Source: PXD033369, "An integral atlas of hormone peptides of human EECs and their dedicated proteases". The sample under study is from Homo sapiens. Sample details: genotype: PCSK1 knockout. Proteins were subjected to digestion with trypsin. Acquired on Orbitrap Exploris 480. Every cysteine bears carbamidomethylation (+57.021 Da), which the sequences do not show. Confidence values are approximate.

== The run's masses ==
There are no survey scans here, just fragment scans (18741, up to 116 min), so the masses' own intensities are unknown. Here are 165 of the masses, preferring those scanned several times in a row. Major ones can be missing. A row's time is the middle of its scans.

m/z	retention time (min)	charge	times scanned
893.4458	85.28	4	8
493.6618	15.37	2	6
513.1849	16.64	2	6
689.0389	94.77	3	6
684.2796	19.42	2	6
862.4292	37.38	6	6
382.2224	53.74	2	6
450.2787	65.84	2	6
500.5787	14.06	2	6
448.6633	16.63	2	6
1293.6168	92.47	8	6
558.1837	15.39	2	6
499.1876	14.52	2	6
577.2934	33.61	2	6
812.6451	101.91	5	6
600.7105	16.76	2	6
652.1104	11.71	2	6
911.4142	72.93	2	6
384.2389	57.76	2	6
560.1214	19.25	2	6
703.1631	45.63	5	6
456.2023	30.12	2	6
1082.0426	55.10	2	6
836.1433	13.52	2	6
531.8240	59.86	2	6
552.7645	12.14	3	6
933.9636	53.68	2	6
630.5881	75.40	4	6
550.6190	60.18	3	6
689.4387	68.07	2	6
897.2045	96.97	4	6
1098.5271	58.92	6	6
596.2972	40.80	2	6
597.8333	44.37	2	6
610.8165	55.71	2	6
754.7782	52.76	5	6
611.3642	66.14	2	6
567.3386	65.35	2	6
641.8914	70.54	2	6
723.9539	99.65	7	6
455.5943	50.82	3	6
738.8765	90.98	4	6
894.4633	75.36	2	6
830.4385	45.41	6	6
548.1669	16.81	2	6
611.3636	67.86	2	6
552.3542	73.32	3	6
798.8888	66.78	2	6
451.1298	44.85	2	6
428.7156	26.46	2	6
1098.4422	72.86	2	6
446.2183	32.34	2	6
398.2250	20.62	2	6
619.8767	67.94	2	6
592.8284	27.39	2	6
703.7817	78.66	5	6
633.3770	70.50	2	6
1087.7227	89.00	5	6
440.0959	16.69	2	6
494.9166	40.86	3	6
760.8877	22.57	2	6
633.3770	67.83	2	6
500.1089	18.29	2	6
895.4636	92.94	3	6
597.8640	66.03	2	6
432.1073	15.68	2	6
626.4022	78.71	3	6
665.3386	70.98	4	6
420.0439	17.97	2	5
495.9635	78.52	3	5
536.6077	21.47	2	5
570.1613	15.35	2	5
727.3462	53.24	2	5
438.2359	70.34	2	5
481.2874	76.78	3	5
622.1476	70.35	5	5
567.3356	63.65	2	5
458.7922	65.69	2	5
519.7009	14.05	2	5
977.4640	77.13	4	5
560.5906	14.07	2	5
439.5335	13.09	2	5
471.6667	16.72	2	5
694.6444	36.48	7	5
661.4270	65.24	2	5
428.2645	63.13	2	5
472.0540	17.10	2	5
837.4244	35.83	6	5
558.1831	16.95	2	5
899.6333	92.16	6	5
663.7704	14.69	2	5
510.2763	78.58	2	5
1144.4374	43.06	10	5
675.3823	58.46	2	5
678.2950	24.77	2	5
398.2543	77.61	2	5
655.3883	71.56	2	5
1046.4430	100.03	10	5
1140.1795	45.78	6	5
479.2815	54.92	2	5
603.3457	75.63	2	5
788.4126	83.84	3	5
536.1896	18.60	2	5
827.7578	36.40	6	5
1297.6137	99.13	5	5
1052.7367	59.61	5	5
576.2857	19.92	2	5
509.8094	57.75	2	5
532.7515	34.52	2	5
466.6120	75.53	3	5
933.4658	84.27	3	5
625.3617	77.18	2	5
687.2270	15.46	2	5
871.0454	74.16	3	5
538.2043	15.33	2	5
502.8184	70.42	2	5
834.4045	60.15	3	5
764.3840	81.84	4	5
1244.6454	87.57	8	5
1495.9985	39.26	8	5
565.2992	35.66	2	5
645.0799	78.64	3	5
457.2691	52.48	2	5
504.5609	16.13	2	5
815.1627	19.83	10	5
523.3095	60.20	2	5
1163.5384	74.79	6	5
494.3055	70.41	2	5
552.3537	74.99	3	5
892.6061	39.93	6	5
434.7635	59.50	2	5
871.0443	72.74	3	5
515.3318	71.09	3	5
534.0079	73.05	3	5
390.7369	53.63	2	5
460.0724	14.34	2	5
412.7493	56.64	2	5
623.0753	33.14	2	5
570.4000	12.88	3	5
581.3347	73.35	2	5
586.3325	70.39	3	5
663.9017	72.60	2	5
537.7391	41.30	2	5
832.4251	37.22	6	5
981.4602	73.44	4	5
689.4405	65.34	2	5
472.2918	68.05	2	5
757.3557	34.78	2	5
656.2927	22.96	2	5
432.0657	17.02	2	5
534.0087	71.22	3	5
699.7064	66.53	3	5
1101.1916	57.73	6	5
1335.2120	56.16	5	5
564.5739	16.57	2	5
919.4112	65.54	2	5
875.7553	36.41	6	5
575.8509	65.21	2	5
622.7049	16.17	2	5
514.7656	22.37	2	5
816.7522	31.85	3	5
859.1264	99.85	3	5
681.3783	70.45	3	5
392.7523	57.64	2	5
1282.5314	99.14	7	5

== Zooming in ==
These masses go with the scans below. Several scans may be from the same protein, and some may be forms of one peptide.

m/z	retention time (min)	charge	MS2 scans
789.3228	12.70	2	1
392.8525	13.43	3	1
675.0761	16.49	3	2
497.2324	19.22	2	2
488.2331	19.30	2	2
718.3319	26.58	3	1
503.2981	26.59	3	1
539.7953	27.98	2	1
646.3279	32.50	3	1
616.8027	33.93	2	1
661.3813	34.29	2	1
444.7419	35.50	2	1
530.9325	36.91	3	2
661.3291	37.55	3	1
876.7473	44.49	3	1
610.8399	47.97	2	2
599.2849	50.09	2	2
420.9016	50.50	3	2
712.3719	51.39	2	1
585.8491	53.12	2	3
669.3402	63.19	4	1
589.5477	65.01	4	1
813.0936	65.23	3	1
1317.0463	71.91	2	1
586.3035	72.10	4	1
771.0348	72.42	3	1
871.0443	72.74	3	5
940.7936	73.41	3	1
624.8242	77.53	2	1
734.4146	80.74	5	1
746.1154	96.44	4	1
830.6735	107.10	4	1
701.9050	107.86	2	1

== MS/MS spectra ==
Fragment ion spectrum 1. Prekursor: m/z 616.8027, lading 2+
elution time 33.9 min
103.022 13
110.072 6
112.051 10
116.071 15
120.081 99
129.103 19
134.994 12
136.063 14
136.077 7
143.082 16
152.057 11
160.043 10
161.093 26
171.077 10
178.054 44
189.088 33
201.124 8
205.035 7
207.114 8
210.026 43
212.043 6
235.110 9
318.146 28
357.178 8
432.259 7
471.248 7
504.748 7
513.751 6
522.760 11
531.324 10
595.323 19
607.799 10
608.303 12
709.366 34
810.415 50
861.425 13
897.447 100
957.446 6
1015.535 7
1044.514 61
Sequence: STFSTNYRSLG - high, 99%
From: Keratin, type I cytoskeletal 18 (KRT18, P05783) (or a close relative)
Peak assignments: 120.081 F immonium, 136.077 Y immonium, 161.093 a2, 171.077 b2-H2O, 189.088 b2, 201.124 int SL, 207.114 int FS-CO, 235.110 int FS, 318.146 b3-H2O, 432.259 y4, 513.751 y9-H2O 2+, 522.760 y9 2+, 595.323 y5, 607.799 p-H2O 2+, 608.303 p-H2O 2+ M+1, 709.366 y6, 810.415 y7, 897.447 y8, 957.446 b8, 1044.514 y9

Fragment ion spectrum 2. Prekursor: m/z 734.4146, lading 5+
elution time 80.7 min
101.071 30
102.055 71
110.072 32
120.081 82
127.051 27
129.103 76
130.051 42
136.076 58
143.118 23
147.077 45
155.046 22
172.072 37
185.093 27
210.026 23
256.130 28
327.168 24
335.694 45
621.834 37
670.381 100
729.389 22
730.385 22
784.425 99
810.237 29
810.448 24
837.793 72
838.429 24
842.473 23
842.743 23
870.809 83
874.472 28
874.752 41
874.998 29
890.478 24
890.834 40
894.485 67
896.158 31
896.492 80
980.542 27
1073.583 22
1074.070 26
Sequence: GNEEAQIFRPLKFNTTSVIKIAVEPVNPSELPK as its M+2 isotope - very low, 35%; GNEEAQIFRPLKFN[Deamidated]TTSVIKIAVEPVNPSELPK as its M+1 isotope - very low, 20%
From: 116 kDa U5 small nuclear ribonucleoprotein component (EFTUD2, Q15029), if the peptide is right
Peak assignments (first sequence): 101.071 Q immonium, 102.055 E immonium, 120.081 F immonium, 129.103 y1-H2O, 155.046 b2-NH3, 172.072 b2, 335.694 y6 2+, 670.381 y6, 784.425 y7, 896.158 b24 3+, 896.492 b24 3+ M+1, 980.542 y9, 1073.583 b19 2+

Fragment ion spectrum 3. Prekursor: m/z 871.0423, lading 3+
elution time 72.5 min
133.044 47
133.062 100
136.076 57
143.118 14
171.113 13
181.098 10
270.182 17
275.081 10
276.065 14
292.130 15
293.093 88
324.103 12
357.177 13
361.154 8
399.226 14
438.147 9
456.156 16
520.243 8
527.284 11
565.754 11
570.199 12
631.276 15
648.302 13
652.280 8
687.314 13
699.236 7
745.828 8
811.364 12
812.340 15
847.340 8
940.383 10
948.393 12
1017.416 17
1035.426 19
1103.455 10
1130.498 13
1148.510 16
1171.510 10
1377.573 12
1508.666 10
Sequence: GIVEQCCTSICSLYQLENYCN - high, 99%
From: Insulin (INS, P01308)
Peak assignments: 133.044 C(cam) immonium, 133.062 y1, 136.076 Y immonium, 143.118 a2, 171.113 b2, 270.182 b3, 275.081 y2-H2O, 276.065 y2-NH3, 292.130 int YQ, 293.093 y2, 324.103 int YC, 357.177 int VEQ, 361.154 int SIC, 399.226 b4, 438.147 y3-H2O, 456.156 y3, 520.243 int LENY, 527.284 b5, 570.199 y4, 687.314 b6, 699.236 y5, 847.340 b7, 940.383 y7, 948.393 b8, 1017.416 b9-H2O, 1035.426 b9, 1103.455 y8, 1130.498 b10-H2O, 1148.510 b10, 1377.573 b12-H2O, 1508.666 b13

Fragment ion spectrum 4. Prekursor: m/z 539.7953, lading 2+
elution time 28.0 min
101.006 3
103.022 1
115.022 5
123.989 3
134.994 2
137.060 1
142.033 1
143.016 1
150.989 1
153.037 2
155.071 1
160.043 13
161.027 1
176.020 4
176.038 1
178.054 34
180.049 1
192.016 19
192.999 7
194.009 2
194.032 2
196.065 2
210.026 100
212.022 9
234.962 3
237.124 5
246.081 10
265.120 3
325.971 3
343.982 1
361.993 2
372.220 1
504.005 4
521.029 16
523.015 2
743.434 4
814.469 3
Sequence: unidentified

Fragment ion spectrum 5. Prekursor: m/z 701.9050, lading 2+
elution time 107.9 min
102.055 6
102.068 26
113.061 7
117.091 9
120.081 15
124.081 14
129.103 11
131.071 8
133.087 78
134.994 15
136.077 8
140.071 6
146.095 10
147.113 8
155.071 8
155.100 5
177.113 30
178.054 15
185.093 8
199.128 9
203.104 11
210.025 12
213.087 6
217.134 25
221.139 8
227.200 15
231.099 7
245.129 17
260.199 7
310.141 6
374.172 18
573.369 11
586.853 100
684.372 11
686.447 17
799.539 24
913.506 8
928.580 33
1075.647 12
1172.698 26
Sequence: ETPFELIEALLK - high, 99%
From: ATP-dependent RNA helicase A (DHX9, Q08211)
Peak assignments: 102.055 a1, 120.081 F immonium, 129.103 y1-H2O, 147.113 y1, 203.104 a2, 213.087 b2-H2O, 217.134 int PF-CO, 231.099 b2, 245.129 int PF, 260.199 y2, 310.141 b3-H2O, 374.172 int PFE, 573.369 y5, 586.853 y10 2+, 686.447 y6, 799.539 y7, 928.580 y8, 1075.647 y9, 1172.698 y10

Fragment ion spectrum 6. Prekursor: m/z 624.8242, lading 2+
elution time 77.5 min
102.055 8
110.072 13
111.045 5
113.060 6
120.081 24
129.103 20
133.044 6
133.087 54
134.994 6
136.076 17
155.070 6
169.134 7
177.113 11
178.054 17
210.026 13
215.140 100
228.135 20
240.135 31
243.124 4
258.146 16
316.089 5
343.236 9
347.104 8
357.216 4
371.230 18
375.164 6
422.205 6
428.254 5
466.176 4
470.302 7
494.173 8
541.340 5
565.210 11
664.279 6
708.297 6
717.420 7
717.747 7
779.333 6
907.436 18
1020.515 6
Sequence: GSLIVAFEGCPV - high, 99%
From: Destrin (DSTN, P60981)
Peak assignments: 102.055 E immonium, 120.081 F immonium, 133.044 C(cam) immonium, 215.140 y2, 240.135 b3-H2O, 258.146 b3, 343.236 a4, 347.104 int EGC, 371.230 b4, 375.164 y3, 470.302 b5, 494.173 int FEGC, 541.340 b6, 708.297 y6, 779.333 y7

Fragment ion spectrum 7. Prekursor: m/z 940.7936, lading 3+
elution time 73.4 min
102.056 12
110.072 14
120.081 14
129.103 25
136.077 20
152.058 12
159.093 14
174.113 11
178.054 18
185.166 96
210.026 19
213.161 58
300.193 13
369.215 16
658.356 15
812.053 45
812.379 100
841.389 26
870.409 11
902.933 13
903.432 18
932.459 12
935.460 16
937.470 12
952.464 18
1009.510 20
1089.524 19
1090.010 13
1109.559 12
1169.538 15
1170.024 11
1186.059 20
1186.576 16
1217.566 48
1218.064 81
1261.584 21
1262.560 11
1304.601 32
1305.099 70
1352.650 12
Sequence: LVSSPCCIVTSTYGWTANMERIM[Oxidation]K - low, 45%; LVSSPCCIVTSTYGWTANM[Oxidation]ERIMK - low, 40%
From: Heat shock protein HSP 90-beta (HSP90AB1, P08238)
Peak assignments (first sequence): 102.056 E immonium, 129.103 y1-H2O, 136.077 Y immonium, 159.093 W immonium, 185.166 a2, 213.161 b2, 300.193 b3, 369.215 b4-H2O, 902.933 y15 2+, 903.432 y15 2+ M+1, 937.470 y7, 952.464 y16 2+, 1109.559 y9, 1186.576 b11-H2O, 1217.566 y20 2+, 1218.064 y20 2+ M+1, 1304.601 y22 2+, 1305.099 y22 2+ M+1, 1352.650 y11

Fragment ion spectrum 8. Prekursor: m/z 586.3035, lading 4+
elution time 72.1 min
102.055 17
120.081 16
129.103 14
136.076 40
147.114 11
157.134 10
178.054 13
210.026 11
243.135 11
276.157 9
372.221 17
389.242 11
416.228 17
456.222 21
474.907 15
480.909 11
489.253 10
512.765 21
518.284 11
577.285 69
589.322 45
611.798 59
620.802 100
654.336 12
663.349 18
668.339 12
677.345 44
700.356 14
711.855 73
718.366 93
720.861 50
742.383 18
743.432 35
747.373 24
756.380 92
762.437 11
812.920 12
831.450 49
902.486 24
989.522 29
Sequence: RRPEDQELESLSAIEAELEK - high, 99%
From: Chromogranin-A (CHGA, P10645)
Peak assignments: 102.055 E immonium, 129.103 y1-H2O, 147.114 y1, 243.135 int EL, 276.157 y2, 389.242 y3, 416.228 y7 2+, 456.222 b7 2+, 480.909 b12 3+, 512.765 b8 2+, 518.284 y4, 577.285 b9 2+, 589.322 y5, 611.798 b10-H2O 2+, 620.802 b10 2+, 654.336 b5, 668.339 b11-H2O 2+, 677.345 b11 2+, 700.356 y6-H2O, 711.855 b12-H2O 2+, 718.366 y6, 720.861 b12 2+, 747.373 b13-H2O 2+, 756.380 b13 2+, 812.920 b14 2+, 831.450 y7, 902.486 y8, 989.522 y9

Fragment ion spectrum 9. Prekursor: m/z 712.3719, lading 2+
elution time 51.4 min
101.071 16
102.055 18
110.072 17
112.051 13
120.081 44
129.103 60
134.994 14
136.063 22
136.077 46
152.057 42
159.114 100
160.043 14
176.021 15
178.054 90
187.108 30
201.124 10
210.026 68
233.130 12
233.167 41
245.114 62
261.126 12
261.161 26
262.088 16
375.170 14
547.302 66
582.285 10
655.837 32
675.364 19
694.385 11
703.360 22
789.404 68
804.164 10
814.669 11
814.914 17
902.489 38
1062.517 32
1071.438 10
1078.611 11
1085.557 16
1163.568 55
Sequence: FLTCINQPQFR - high, 99%
From: Elongation factor 1-gamma (EEF1G, P26641)
Peak assignments: 101.071 Q immonium, 120.081 F immonium, 233.167 a2, 261.161 b2, 375.170 int LTC, 547.302 y4, 582.285 y9 2+, 675.364 y5, 703.360 p-H2O 2+, 789.404 y6, 902.489 y7, 1062.517 y8, 1163.568 y9

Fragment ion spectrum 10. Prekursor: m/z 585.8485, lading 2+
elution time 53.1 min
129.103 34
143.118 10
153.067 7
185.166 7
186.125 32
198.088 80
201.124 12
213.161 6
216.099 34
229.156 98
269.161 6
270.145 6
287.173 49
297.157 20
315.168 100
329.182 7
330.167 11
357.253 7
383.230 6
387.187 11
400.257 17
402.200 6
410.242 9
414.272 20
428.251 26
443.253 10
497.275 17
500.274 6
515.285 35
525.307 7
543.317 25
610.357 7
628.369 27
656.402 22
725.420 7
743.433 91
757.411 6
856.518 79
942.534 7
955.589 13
Sequence: GSAVISLEGKPL - high, 99%
From: Cofilin-1 (CFL1, P23528)
Peak assignments: 185.166 int VI-CO, 186.125 int GK, 198.088 b3-H2O, 201.124 int IS, 213.161 int VI, 216.099 b3, 229.156 y2, 287.173 a4, 297.157 b4-H2O, 315.168 b4, 330.167 int SLE, 357.253 y3, 387.187 int SLEG, 400.257 a5, 410.242 b5-H2O, 414.272 y4, 428.251 b5, 443.253 int ISLE, 497.275 b6-H2O, 515.285 b6, 525.307 y5-H2O, 543.317 y5, 610.357 b7-H2O, 628.369 b7, 656.402 y6, 725.420 y7-H2O, 743.433 y7, 757.411 b8, 856.518 y8, 942.534 b10, 955.589 y9

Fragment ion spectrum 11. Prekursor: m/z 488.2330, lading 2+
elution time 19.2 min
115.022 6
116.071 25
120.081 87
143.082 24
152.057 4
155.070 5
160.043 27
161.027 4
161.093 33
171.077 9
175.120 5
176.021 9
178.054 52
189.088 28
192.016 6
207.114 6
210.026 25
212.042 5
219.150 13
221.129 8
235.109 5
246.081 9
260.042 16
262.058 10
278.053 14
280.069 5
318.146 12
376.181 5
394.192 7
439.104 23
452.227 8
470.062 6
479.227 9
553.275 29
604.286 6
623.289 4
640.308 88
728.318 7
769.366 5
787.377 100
Against scan 1, this peptide measures about 257.14 Da lighter. Shared peaks include that scan's b2. Shifted by that mass: that scan's y4 to 175.120 (y1 here), y6 to 452.227 (y3 here), y7 to 553.275 (y4 here), y8 to 640.308 (y5 here), y9 to 787.377 (y6 here).
Sequence: STFSTNYR - high, 99%
From: Keratin, type I cytoskeletal 18 (KRT18, P05783) (or a close relative)
Peak assignments: 120.081 F immonium, 161.093 a2, 171.077 b2-H2O, 175.120 y1, 189.088 b2, 207.114 int FS-CO, 235.109 int FS, 318.146 b3-H2O, 394.192 y6 2+, 452.227 y3, 479.227 p-H2O 2+, 553.275 y4, 640.308 y5, 769.366 y6-H2O, 787.377 y6

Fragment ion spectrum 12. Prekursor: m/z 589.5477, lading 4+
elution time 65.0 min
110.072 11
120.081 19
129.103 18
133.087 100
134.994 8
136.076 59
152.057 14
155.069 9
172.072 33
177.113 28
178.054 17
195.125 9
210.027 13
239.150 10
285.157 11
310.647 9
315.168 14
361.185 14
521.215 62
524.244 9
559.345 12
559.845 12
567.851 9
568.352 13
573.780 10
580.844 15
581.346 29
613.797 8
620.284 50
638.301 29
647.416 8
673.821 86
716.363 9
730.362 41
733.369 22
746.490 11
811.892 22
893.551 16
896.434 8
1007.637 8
Sequence: NQHLCGSHLVEALYLVCGER - fairly high, 90%
From: Insulin (INS, P01308) (or a close relative)
Peak assignments: 110.072 H immonium, 136.076 Y immonium, 310.647 y5 2+, 361.185 y3, 521.215 y4, 524.244 b9 2+, 573.780 b10 2+, 620.284 y5, 638.301 b11 2+, 673.821 b12 2+, 730.362 b13 2+, 733.369 y6, 811.892 b14 2+, 896.434 y7

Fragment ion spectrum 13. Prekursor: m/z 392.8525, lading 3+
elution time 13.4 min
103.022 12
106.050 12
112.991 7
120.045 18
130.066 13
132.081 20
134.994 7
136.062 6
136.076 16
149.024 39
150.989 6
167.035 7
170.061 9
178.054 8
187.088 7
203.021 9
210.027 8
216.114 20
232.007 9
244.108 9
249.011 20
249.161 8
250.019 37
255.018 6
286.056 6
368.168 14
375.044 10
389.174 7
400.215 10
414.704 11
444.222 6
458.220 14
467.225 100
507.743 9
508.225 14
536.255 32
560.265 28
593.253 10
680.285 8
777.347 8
Sequence: GWRPSSREDS - high, 99%
From: Chromogranin-A (CHGA, P10645)
Peak assignments: 106.050 y1, 216.114 a2, 244.108 b2, 389.174 y7 2+, 400.215 b3, 458.220 y8-H2O 2+, 467.225 y8 2+, 536.255 b9 2+, 560.265 y9 2+, 593.253 y5, 680.285 y6, 777.347 y7

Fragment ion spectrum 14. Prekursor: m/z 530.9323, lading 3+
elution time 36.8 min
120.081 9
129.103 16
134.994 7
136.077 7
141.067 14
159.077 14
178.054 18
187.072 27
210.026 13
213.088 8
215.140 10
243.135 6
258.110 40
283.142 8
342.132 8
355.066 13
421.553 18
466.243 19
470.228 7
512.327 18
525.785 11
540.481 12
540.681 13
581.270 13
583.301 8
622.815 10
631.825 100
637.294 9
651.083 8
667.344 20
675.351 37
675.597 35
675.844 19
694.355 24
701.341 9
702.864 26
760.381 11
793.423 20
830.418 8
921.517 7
Sequence: ADAAPDEKVLDSGFR - high, 99%
From: Polymeric immunoglobulin receptor (PIGR, P01833)
Peak assignments: 120.081 F immonium, 159.077 a2, 187.072 b2, 213.088 int PD, 258.110 b3, 342.132 int PDE, 466.243 y4, 470.228 int PDEK, 525.785 y9 2+, 581.270 y5, 583.301 y10 2+, 622.815 y11-H2O 2+, 631.825 y11 2+, 667.344 y12 2+, 694.355 y6, 702.864 y13 2+, 760.381 y14 2+, 793.423 y7, 921.517 y8

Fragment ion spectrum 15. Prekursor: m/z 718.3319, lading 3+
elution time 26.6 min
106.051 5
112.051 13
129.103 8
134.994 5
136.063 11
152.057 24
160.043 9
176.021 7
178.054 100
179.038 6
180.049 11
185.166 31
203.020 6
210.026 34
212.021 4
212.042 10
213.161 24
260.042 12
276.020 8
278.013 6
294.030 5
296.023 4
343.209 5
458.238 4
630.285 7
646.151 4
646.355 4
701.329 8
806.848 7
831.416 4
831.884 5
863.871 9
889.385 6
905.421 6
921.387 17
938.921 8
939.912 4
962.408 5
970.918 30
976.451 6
Sequence: LVVDNGSGM[Oxidation]CKAGFAGDDAPR - high, 99%
From: Actin, cytoplasmic 1 (ACTB, P60709)
Peak assignments: 185.166 a2, 213.161 b2, 343.209 y3, 458.238 y4, 630.285 y6, 701.329 y7, 806.848 y16 2+, 863.871 y17 2+, 889.385 y18-CH4SO 2+, 905.421 y9, 921.387 y18 2+, 938.921 y19-CH4SO 2+, 962.408 y19-NH3 2+, 970.918 y19 2+, 976.451 y10

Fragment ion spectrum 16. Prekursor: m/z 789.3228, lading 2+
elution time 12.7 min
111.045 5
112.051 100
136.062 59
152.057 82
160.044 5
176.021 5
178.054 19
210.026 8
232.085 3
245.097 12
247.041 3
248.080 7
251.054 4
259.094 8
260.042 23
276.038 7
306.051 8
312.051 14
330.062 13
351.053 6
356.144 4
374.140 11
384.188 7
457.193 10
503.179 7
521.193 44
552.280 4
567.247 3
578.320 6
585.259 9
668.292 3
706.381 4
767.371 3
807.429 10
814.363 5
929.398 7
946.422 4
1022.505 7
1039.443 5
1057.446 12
Sequence: PEETQTQDQPM[Oxidation]EE - fairly high, 90%; PEETQTQDQP[Oxidation]MEE - very low, 10%
From: Heat shock protein HSP 90-alpha (HSP90AA1, P07900) (or a close relative)
Peak assignments (first sequence): 259.094 y2-H2O, 356.144 b3, 374.140 int PM[Oxidation]E, 457.193 b4, 503.179 y4-H2O, 521.193 y4, 567.247 b5-H2O, 585.259 b5, 668.292 b6-H2O, 814.363 b7, 929.398 b8, 1039.443 b9-H2O, 1057.446 b9

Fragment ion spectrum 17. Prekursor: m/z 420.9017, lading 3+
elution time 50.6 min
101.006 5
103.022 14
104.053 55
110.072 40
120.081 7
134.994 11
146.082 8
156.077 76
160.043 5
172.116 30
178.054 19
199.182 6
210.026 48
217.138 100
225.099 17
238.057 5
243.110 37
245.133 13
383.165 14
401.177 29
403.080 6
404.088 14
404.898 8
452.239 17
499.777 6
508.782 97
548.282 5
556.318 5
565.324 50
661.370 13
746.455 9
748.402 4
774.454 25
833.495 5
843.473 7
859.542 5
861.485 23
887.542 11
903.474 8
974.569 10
Sequence: MIIYRDLISH - high, 99%
From: Translationally-controlled tumor protein (TPT1, P13693)
Peak assignments: 104.053 M immonium, 110.072 H immonium, 156.077 y1, 217.138 a2, 225.099 y2-H2O, 243.110 y2, 245.133 b2, 452.239 y7 2+, 499.777 y8-H2O 2+, 508.782 y8 2+, 548.282 int IYRD, 556.318 y9-H2O 2+, 565.324 y9 2+, 903.474 y7

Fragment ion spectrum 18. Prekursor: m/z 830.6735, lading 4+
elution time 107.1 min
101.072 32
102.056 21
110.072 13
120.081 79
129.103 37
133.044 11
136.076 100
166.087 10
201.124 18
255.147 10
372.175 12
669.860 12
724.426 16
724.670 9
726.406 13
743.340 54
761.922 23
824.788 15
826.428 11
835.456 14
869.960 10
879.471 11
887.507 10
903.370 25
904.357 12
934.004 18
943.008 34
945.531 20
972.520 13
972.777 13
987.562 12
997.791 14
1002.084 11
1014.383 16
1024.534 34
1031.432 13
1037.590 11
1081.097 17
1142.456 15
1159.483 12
Sequence: DLGEEHFKGLVLIAFSQYLQQCPFDEHV - fairly high, 90%
From: Albumin (ALB, P02769, Bos taurus), a common contaminant
Peak assignments: 101.072 Q immonium, 102.056 E immonium, 110.072 H immonium, 120.081 F immonium, 133.044 C(cam) immonium, 136.076 Y immonium, 201.124 a2, 255.147 y2, 372.175 y6 2+, 669.860 b12 2+, 726.406 b13 2+, 743.340 y6, 761.922 b14 2+, 835.456 b15 2+, 869.960 b16-H2O 2+, 903.370 y7, 934.004 b17-H2O 2+, 943.008 b17 2+, 1024.534 b18 2+, 1031.432 y8, 1142.456 y9-NH3, 1159.483 y9

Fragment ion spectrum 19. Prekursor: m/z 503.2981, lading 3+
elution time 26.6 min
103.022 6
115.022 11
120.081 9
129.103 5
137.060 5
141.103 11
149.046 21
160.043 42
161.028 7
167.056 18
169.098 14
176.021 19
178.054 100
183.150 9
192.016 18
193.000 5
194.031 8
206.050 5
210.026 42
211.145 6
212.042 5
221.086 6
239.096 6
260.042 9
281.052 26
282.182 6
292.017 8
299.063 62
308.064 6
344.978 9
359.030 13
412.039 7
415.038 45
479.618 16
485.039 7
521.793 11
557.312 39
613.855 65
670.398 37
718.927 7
Sequence: APIIAVTRNPQTAR - fairly high, 90%
From: Pyruvate kinase PKM (PKM, P14618)
Peak assignments: 141.103 a2, 169.098 b2, 282.182 b3, 479.618 y13 3+, 521.793 y9 2+, 557.312 y10 2+, 613.855 y11 2+, 670.398 y12 2+, 718.927 y13 2+

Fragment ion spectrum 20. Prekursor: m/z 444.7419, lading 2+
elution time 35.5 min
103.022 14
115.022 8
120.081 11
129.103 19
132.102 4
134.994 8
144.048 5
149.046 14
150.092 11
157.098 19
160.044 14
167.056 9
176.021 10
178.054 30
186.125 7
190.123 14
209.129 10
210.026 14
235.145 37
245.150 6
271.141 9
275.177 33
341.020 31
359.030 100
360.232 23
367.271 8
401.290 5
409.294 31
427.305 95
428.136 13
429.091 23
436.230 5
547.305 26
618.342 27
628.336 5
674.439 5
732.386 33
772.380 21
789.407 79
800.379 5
Sequence: VGGGARSER - fairly high, 95%
From: Isoform 1 of Zinc finger protein 646 (ZNF646, O15015-1)
Peak assignments: 129.103 a2, 157.098 b2, 186.125 a3, 271.141 b4, 436.230 p-NH3 2+, 547.305 y4, 618.342 y5, 732.386 y7, 772.380 y8-NH3, 789.407 y8

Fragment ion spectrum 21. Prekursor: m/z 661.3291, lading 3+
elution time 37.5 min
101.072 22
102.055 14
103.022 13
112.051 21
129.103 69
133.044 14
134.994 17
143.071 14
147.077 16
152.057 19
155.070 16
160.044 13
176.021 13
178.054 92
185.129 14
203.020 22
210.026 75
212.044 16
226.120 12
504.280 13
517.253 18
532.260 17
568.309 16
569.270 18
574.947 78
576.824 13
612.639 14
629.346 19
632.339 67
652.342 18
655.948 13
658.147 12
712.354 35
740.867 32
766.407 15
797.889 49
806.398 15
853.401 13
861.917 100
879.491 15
Sequence: MREIVHIQAGQCGNQIGA - low, 50%; MREIVHLQAGQCGNQIGA - low, 50%
From: Tubulin beta chain (TUBB, P07437) (or a close relative)
Peak assignments (first sequence): 101.072 Q immonium, 102.055 E immonium, 133.044 C(cam) immonium, 147.077 y2, 504.280 b8 2+, 568.309 b10 2+, 629.346 b5, 632.339 b11 2+, 712.354 b12 2+, 740.867 b13 2+, 766.407 b6, 797.889 b14 2+, 853.401 b15-NH3 2+, 861.917 b15 2+, 879.491 b7

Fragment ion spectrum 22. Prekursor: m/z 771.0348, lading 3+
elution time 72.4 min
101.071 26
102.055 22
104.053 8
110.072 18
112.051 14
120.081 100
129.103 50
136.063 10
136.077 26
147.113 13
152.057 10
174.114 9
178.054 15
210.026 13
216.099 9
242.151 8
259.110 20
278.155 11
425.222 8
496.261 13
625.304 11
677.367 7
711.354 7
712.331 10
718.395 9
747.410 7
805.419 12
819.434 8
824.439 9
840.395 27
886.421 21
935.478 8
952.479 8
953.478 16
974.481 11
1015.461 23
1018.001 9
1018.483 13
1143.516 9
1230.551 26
Sequence: [Acetyl]-SFSGKYQLQSQENFEAFMK - high, 99%
From: Fatty acid-binding protein, liver (FABP1, P07148)
Peak assignments: 101.071 Q immonium, 102.055 a1, 104.053 M immonium, 120.081 F immonium, 129.103 y1-H2O, 136.077 Y immonium, 147.113 y1, 216.099 int QS, 242.151 int QL, 259.110 b2-H2O, 278.155 y2, 425.222 y3, 496.261 y4, 625.304 y5, 712.331 b6, 840.395 b7, 886.421 y7, 935.478 b8-H2O, 953.478 b8, 974.481 y16 2+, 1015.461 y8, 1018.001 y17 2+, 1143.516 y9, 1230.551 y10

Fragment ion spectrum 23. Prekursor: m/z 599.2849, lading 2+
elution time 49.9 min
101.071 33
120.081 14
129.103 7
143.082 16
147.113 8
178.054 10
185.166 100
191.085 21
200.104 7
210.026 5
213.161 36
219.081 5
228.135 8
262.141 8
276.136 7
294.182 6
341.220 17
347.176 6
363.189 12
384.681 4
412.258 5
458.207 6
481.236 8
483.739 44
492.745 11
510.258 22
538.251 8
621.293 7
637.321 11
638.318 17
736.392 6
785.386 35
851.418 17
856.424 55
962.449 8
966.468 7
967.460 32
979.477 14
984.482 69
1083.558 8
Sequence: SMQDVVEDFK - high, 99%
From: Keratin, type II cytoskeletal 7 (KRT7, P08729) (or a close relative)
Peak assignments: 101.071 Q immonium, 120.081 F immonium, 129.103 y1-H2O, 147.113 y1, 191.085 a2, 219.081 b2, 294.182 y2, 481.236 y8-H2O 2+, 538.251 y4, 637.321 y5, 736.392 y6, 851.418 y7, 962.449 y8-NH3, 979.477 y8
Probably mixed in: LVQAFQFTDK, 2+, precursor 598.83. Ions: 213.161 b2, 262.141 y2, 341.220 b3, 363.189 y3, 412.258 b4, 510.258 y4, 638.318 y5, 785.386 y6, 856.424 y7, 984.482 y8, 1083.558 y9

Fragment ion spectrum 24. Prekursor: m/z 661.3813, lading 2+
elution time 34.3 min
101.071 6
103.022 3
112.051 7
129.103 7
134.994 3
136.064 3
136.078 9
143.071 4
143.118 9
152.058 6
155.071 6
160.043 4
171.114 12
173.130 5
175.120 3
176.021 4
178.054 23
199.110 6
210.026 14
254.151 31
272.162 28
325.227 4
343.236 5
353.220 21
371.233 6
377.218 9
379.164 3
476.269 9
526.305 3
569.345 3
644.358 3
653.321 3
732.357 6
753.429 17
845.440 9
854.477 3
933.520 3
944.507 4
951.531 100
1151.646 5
Sequence: AVTVPTPSPTPVR - high, 99%
From: BAR/IMD domain-containing adapter protein 2-like 1 (BAIAP2L1, Q9UHR4)
Peak assignments: 143.118 a2, 171.114 b2, 175.120 y1, 199.110 int PT, 254.151 b3-H2O, 272.162 b3, 343.236 a4, 353.220 b4-H2O, 371.233 b4, 377.218 y7 2+, 476.269 y9 2+, 569.345 y5, 753.429 y7, 854.477 y8, 1151.646 y11

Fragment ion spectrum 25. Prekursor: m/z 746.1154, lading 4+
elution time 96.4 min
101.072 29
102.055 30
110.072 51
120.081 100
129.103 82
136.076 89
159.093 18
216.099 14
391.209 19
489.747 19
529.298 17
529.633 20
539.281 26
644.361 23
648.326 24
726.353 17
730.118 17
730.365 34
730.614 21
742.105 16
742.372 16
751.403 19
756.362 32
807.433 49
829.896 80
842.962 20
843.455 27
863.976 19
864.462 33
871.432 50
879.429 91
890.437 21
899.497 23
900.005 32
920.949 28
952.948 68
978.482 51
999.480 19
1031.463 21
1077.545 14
Sequence: AYRPGVYGNVM[Oxidation]VFTDWIYRQMRADG - fairly high, 90%
From: Transmembrane protease serine 2 (TMPRSS2, O15393)
Peak assignments: 101.072 Q immonium, 120.081 F immonium, 136.076 Y immonium, 159.093 W immonium, 391.209 b3, 489.747 b9 2+, 539.281 b10 2+, 644.361 b6, 648.326 y10 2+, 730.118 p-CH4SO 4+, 730.365 p-CH4SO 4+ M+1, 730.614 p-CH4SO 4+ M+2, 756.362 y12 2+, 829.896 y13 2+, 879.429 y14 2+, 920.949 y15-CH4SO 2+, 952.948 y15 2+, 978.482 b9, 1077.545 b10

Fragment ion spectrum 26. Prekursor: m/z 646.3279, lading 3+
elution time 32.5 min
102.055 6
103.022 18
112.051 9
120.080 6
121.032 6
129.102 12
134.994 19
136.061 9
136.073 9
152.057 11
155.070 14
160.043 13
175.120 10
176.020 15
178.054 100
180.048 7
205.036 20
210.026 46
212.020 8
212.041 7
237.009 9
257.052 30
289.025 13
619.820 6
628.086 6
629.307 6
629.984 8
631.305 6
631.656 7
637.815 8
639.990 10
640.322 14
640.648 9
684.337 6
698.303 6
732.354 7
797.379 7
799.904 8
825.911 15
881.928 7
Sequence: [Carbamyl]-SRGPEEVNRLTESTYR - very low, 35%
From: BAR/IMD domain-containing adapter protein 2-like 1 (BAIAP2L1, Q9UHR4), if the peptide is right
Peak assignments: 102.055 E immonium, 136.073 Y immonium, 175.120 y1, 619.820 y10 2+, 640.322 p-H2O 3+, 640.648 p-NH3 3+, 684.337 y11 2+, 825.911 y14 2+, 881.928 b15 2+

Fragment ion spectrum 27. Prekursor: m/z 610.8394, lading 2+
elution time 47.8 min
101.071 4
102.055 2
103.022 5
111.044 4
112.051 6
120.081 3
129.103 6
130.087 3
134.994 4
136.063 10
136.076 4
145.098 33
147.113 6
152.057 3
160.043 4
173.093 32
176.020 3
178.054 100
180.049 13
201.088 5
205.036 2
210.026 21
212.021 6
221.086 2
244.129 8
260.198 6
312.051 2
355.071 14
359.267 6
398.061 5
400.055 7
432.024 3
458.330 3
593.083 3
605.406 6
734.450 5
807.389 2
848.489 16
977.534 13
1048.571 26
Sequence: TAAENEFVVLK - fairly high, 95%
From: Keratin, type II cytoskeletal 7 (KRT7, P08729) (or a close relative)
Peak assignments: 102.055 E immonium, 120.081 F immonium, 129.103 y1-H2O, 130.087 y1-NH3, 145.098 a2, 147.113 y1, 173.093 b2, 201.088 int AE, 244.129 b3, 260.198 y2, 359.267 y3, 605.406 y5, 734.450 y6, 848.489 y7, 977.534 y8, 1048.571 y9

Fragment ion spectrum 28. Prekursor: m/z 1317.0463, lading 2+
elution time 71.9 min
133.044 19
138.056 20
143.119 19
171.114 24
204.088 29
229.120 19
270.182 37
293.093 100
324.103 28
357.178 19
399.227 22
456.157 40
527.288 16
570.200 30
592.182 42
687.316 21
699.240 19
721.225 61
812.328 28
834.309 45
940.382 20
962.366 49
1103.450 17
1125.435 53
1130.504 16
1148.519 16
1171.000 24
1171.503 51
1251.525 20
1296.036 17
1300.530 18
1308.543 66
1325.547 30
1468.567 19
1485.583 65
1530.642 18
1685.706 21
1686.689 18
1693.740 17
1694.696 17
Compared with scan 3, this peptide measures about 21.97 Da heavier. Recurring here: that scan's b3, b4, b5, b6, b10, y2, y3 and y4. Shifted by that mass: that scan's y5 to 721.225, y7 to 962.366, y8 to 1125.435.
Sequence: GIVEQCCTSICSLYQLENYCN with a sodium ion in place of a proton (+21.982 Da) (unlocalised) - fairly high, 90%
From: Insulin (INS, P01308)
Peak assignments: 133.044 C(cam) immonium, 143.119 a2, 171.114 b2, 229.120 int VE, 270.182 b3, 293.093 y2, 324.103 int YC, 357.178 int VEQ, 399.227 b4, 456.157 y3, 527.288 b5, 570.200 y4, 687.316 b6, 721.225 y5, 834.309 y6, 962.366 y7, 1125.435 y8, 1130.504 b10-H2O, 1148.519 b10, 1308.543 b11, 1325.547 y10, 1468.567 y11-NH3, 1485.583 y11, 1685.706 y13

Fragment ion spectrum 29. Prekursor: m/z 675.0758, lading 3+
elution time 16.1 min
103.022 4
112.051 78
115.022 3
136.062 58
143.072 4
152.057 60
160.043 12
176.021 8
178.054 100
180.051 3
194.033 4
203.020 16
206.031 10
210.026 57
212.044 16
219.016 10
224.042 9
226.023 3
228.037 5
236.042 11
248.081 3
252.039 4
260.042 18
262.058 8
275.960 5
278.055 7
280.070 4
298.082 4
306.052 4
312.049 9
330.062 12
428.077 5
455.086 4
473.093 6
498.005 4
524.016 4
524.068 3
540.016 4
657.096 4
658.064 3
Sequence: no peptide assigned

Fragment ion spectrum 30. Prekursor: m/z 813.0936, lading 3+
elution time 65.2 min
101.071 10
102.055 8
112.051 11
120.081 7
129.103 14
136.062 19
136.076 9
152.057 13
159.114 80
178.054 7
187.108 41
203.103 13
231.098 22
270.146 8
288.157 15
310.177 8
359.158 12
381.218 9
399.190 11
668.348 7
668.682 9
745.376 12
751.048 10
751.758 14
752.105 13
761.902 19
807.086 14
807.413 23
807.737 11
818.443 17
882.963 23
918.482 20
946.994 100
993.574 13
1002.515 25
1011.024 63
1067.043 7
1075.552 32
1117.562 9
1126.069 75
Sequence: SVTEQGAELSNEERNLLSVAYK - fairly high, 90%
From: 14-3-3 protein zeta/delta (YWHAZ, P63104)
Peak assignments: 101.071 Q immonium, 102.055 E immonium, 129.103 y1-H2O, 136.076 Y immonium, 159.114 a2, 187.108 b2, 203.103 int TE-CO, 231.098 int TE, 270.146 b3-H2O, 288.157 b3, 310.177 y2, 359.158 int TEQ, 381.218 y3, 399.190 b4-H2O, 751.048 y20 3+, 761.902 y13 2+, 807.086 p-H2O 3+, 807.413 p-NH3 3+, 818.443 y14 2+, 882.963 y15 2+, 918.482 y16 2+, 946.994 y17 2+, 1002.515 y18-NH3 2+, 1011.024 y18 2+, 1075.552 y19 2+, 1117.562 y20-NH3 2+, 1126.069 y20 2+

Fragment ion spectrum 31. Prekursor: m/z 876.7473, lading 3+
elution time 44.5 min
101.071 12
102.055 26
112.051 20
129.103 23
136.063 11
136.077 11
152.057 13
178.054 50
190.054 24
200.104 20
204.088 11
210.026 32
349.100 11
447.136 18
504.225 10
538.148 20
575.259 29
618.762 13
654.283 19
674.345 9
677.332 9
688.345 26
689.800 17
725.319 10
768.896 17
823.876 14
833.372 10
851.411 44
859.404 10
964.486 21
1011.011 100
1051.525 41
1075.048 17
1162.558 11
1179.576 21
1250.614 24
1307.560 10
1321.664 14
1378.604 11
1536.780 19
Sequence: AQGKYEGSGEDGGAAAQSLYIANHAY - fairly high, 90%
From: Fructose-bisphosphate aldolase C (ALDOC, P09972)
Peak assignments: 101.071 Q immonium, 102.055 E immonium, 136.077 Y immonium, 200.104 b2, 504.225 y4, 575.259 y5, 618.762 b13 2+, 654.283 b14 2+, 677.332 b6, 688.345 y6, 689.800 b15 2+, 725.319 b16 2+, 851.411 y7, 964.486 y8, 1051.525 y9, 1162.558 y10-NH3, 1179.576 y10, 1250.614 y11, 1307.560 b14, 1321.664 y12, 1378.604 b15

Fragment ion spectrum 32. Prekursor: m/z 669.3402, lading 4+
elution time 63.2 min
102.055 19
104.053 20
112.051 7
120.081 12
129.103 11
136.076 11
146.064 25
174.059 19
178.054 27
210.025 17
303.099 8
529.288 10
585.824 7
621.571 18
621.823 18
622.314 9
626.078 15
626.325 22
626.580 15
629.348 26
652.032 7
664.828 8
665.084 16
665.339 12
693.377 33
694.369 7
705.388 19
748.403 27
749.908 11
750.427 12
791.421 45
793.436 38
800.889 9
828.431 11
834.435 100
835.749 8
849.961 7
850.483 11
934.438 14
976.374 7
Sequence: [Acetyl]-MEEECRVLSIQSHVIRGYVGNR - high, 99%
From: Pyridoxal kinase (PDXK, O00764)
Peak assignments: 102.055 E immonium, 104.053 M immonium, 136.076 Y immonium, 146.064 a1, 174.059 b1, 303.099 b2, 529.288 y14 3+, 585.824 y10 2+, 626.078 y21 4+, 626.325 y21 4+ M+1, 626.580 y21 4+ M+2, 629.348 y11 2+, 652.032 y17 3+, 664.828 p-H2O 4+, 665.084 p-NH3 4+, 665.339 y6, 693.377 y12 2+, 705.388 y18 3+, 748.403 y19 3+, 749.908 y13 2+, 791.421 y20 3+, 793.436 y14 2+, 834.435 y21 3+, 849.961 y15 2+, 976.374 b7

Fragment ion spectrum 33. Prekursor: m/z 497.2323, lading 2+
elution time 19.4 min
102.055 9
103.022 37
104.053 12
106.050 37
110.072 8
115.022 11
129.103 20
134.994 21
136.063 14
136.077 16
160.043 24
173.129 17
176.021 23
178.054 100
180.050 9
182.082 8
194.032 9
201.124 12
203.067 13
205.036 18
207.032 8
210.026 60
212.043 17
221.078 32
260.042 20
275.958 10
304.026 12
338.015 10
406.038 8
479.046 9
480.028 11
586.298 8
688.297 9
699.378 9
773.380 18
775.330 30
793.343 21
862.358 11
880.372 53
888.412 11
Sequence: LSKEWEDS - fairly high, 95%
From: Chromogranin-A (CHGA, P10645)
Peak assignments: 102.055 E immonium, 106.050 y1, 173.129 a2, 201.124 b2, 203.067 y2-H2O, 221.078 y2, 773.380 b6, 775.330 y6-H2O, 793.343 y6, 862.358 y7-H2O, 880.372 y7, 888.412 b7

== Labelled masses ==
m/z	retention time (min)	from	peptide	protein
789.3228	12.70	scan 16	PEETQTQDQPM[Oxidation]EE (site uncertain)	HSP90AA1 (or a close relative)
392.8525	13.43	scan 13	GWRPSSREDS	CHGA
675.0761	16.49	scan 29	unlabelled	-
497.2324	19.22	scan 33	LSKEWEDS	CHGA
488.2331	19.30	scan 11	STFSTNYR	KRT18 (or a close relative)
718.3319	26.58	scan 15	LVVDNGSGM[Oxidation]CKAGFAGDDAPR	ACTB
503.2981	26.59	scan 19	APIIAVTRNPQTAR	PKM
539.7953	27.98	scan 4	unlabelled	-
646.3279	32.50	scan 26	[Carbamyl]-SRGPEEVNRLTESTYR (only a guess)	BAIAP2L1, if the peptide is right
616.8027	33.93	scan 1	STFSTNYRSLG	KRT18 (or a close relative)
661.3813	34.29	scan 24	AVTVPTPSPTPVR	BAIAP2L1
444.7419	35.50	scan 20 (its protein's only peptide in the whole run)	VGGGARSER	ZNF646 (rests on one peptide)
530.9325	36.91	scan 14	ADAAPDEKVLDSGFR	PIGR
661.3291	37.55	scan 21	MREIVHIQAGQCGNQIGA (I or L uncertain)	TUBB (or a close relative)
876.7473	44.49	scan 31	AQGKYEGSGEDGGAAAQSLYIANHAY	ALDOC
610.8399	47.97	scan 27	TAAENEFVVLK	KRT7 (or a close relative)
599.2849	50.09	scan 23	SMQDVVEDFK	KRT7 (or a close relative)
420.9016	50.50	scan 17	MIIYRDLISH	TPT1
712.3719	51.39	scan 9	FLTCINQPQFR	EEF1G
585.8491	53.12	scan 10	GSAVISLEGKPL	CFL1
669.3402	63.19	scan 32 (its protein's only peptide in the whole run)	[Acetyl]-MEEECRVLSIQSHVIRGYVGNR	PDXK (rests on one peptide)
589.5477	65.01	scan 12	NQHLCGSHLVEALYLVCGER	INS (or a close relative)
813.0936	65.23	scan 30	SVTEQGAELSNEERNLLSVAYK	YWHAZ
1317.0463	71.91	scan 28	GIVEQCCTSICSLYQLENYCN with a sodium ion in place of a proton (+21.982 Da) (unlocalised)	INS
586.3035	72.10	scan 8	RRPEDQELESLSAIEAELEK	CHGA
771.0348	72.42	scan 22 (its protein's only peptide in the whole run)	[Acetyl]-SFSGKYQLQSQENFEAFMK	FABP1 (rests on one peptide)
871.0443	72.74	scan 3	GIVEQCCTSICSLYQLENYCN	INS
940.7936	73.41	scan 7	LVSSPCCIVTSTYGWTANMERIM[Oxidation]K (site uncertain)	HSP90AB1
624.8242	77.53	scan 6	GSLIVAFEGCPV	DSTN
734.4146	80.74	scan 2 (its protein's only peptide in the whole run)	GNEEAQIFRPLKFNTTSVIKIAVEPVNPSELPK as its M+2 isotope (only a guess)	EFTUD2, if the peptide is right (rests on one peptide)
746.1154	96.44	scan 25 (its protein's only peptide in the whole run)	AYRPGVYGNVM[Oxidation]VFTDWIYRQMRADG	TMPRSS2 (rests on one peptide)
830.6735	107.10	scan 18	DLGEEHFKGLVLIAFSQYLQQCPFDEHV	ALB of Bos taurus, a contaminant
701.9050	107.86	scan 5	ETPFELIEALLK	DHX9

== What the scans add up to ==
- Scans 1 and 11: 2 peptides of Keratin, type I cytoskeletal 18 (KRT18, P05783). These scans cover residues 7-17 of its 430 residues.
- Scans 3, 12 and 28: 2 peptides of Insulin (INS, P01308). These scans cover residues 27-46 and 90-110 of its 110 residues. 1 of the peptides could also come from a close relative.
- Scans 8, 13 and 33: 3 peptides of Chromogranin-A (CHGA, P10645). These scans cover residues 332-339, 393-402 and 427-446 of its 457 residues.
- Scans 23 and 27: 2 peptides of Keratin, type II cytoskeletal 7 (KRT7, P08729). These scans cover residues 168-177 and 188-198 of its 469 residues. 1 of the peptides could also come from a close relative.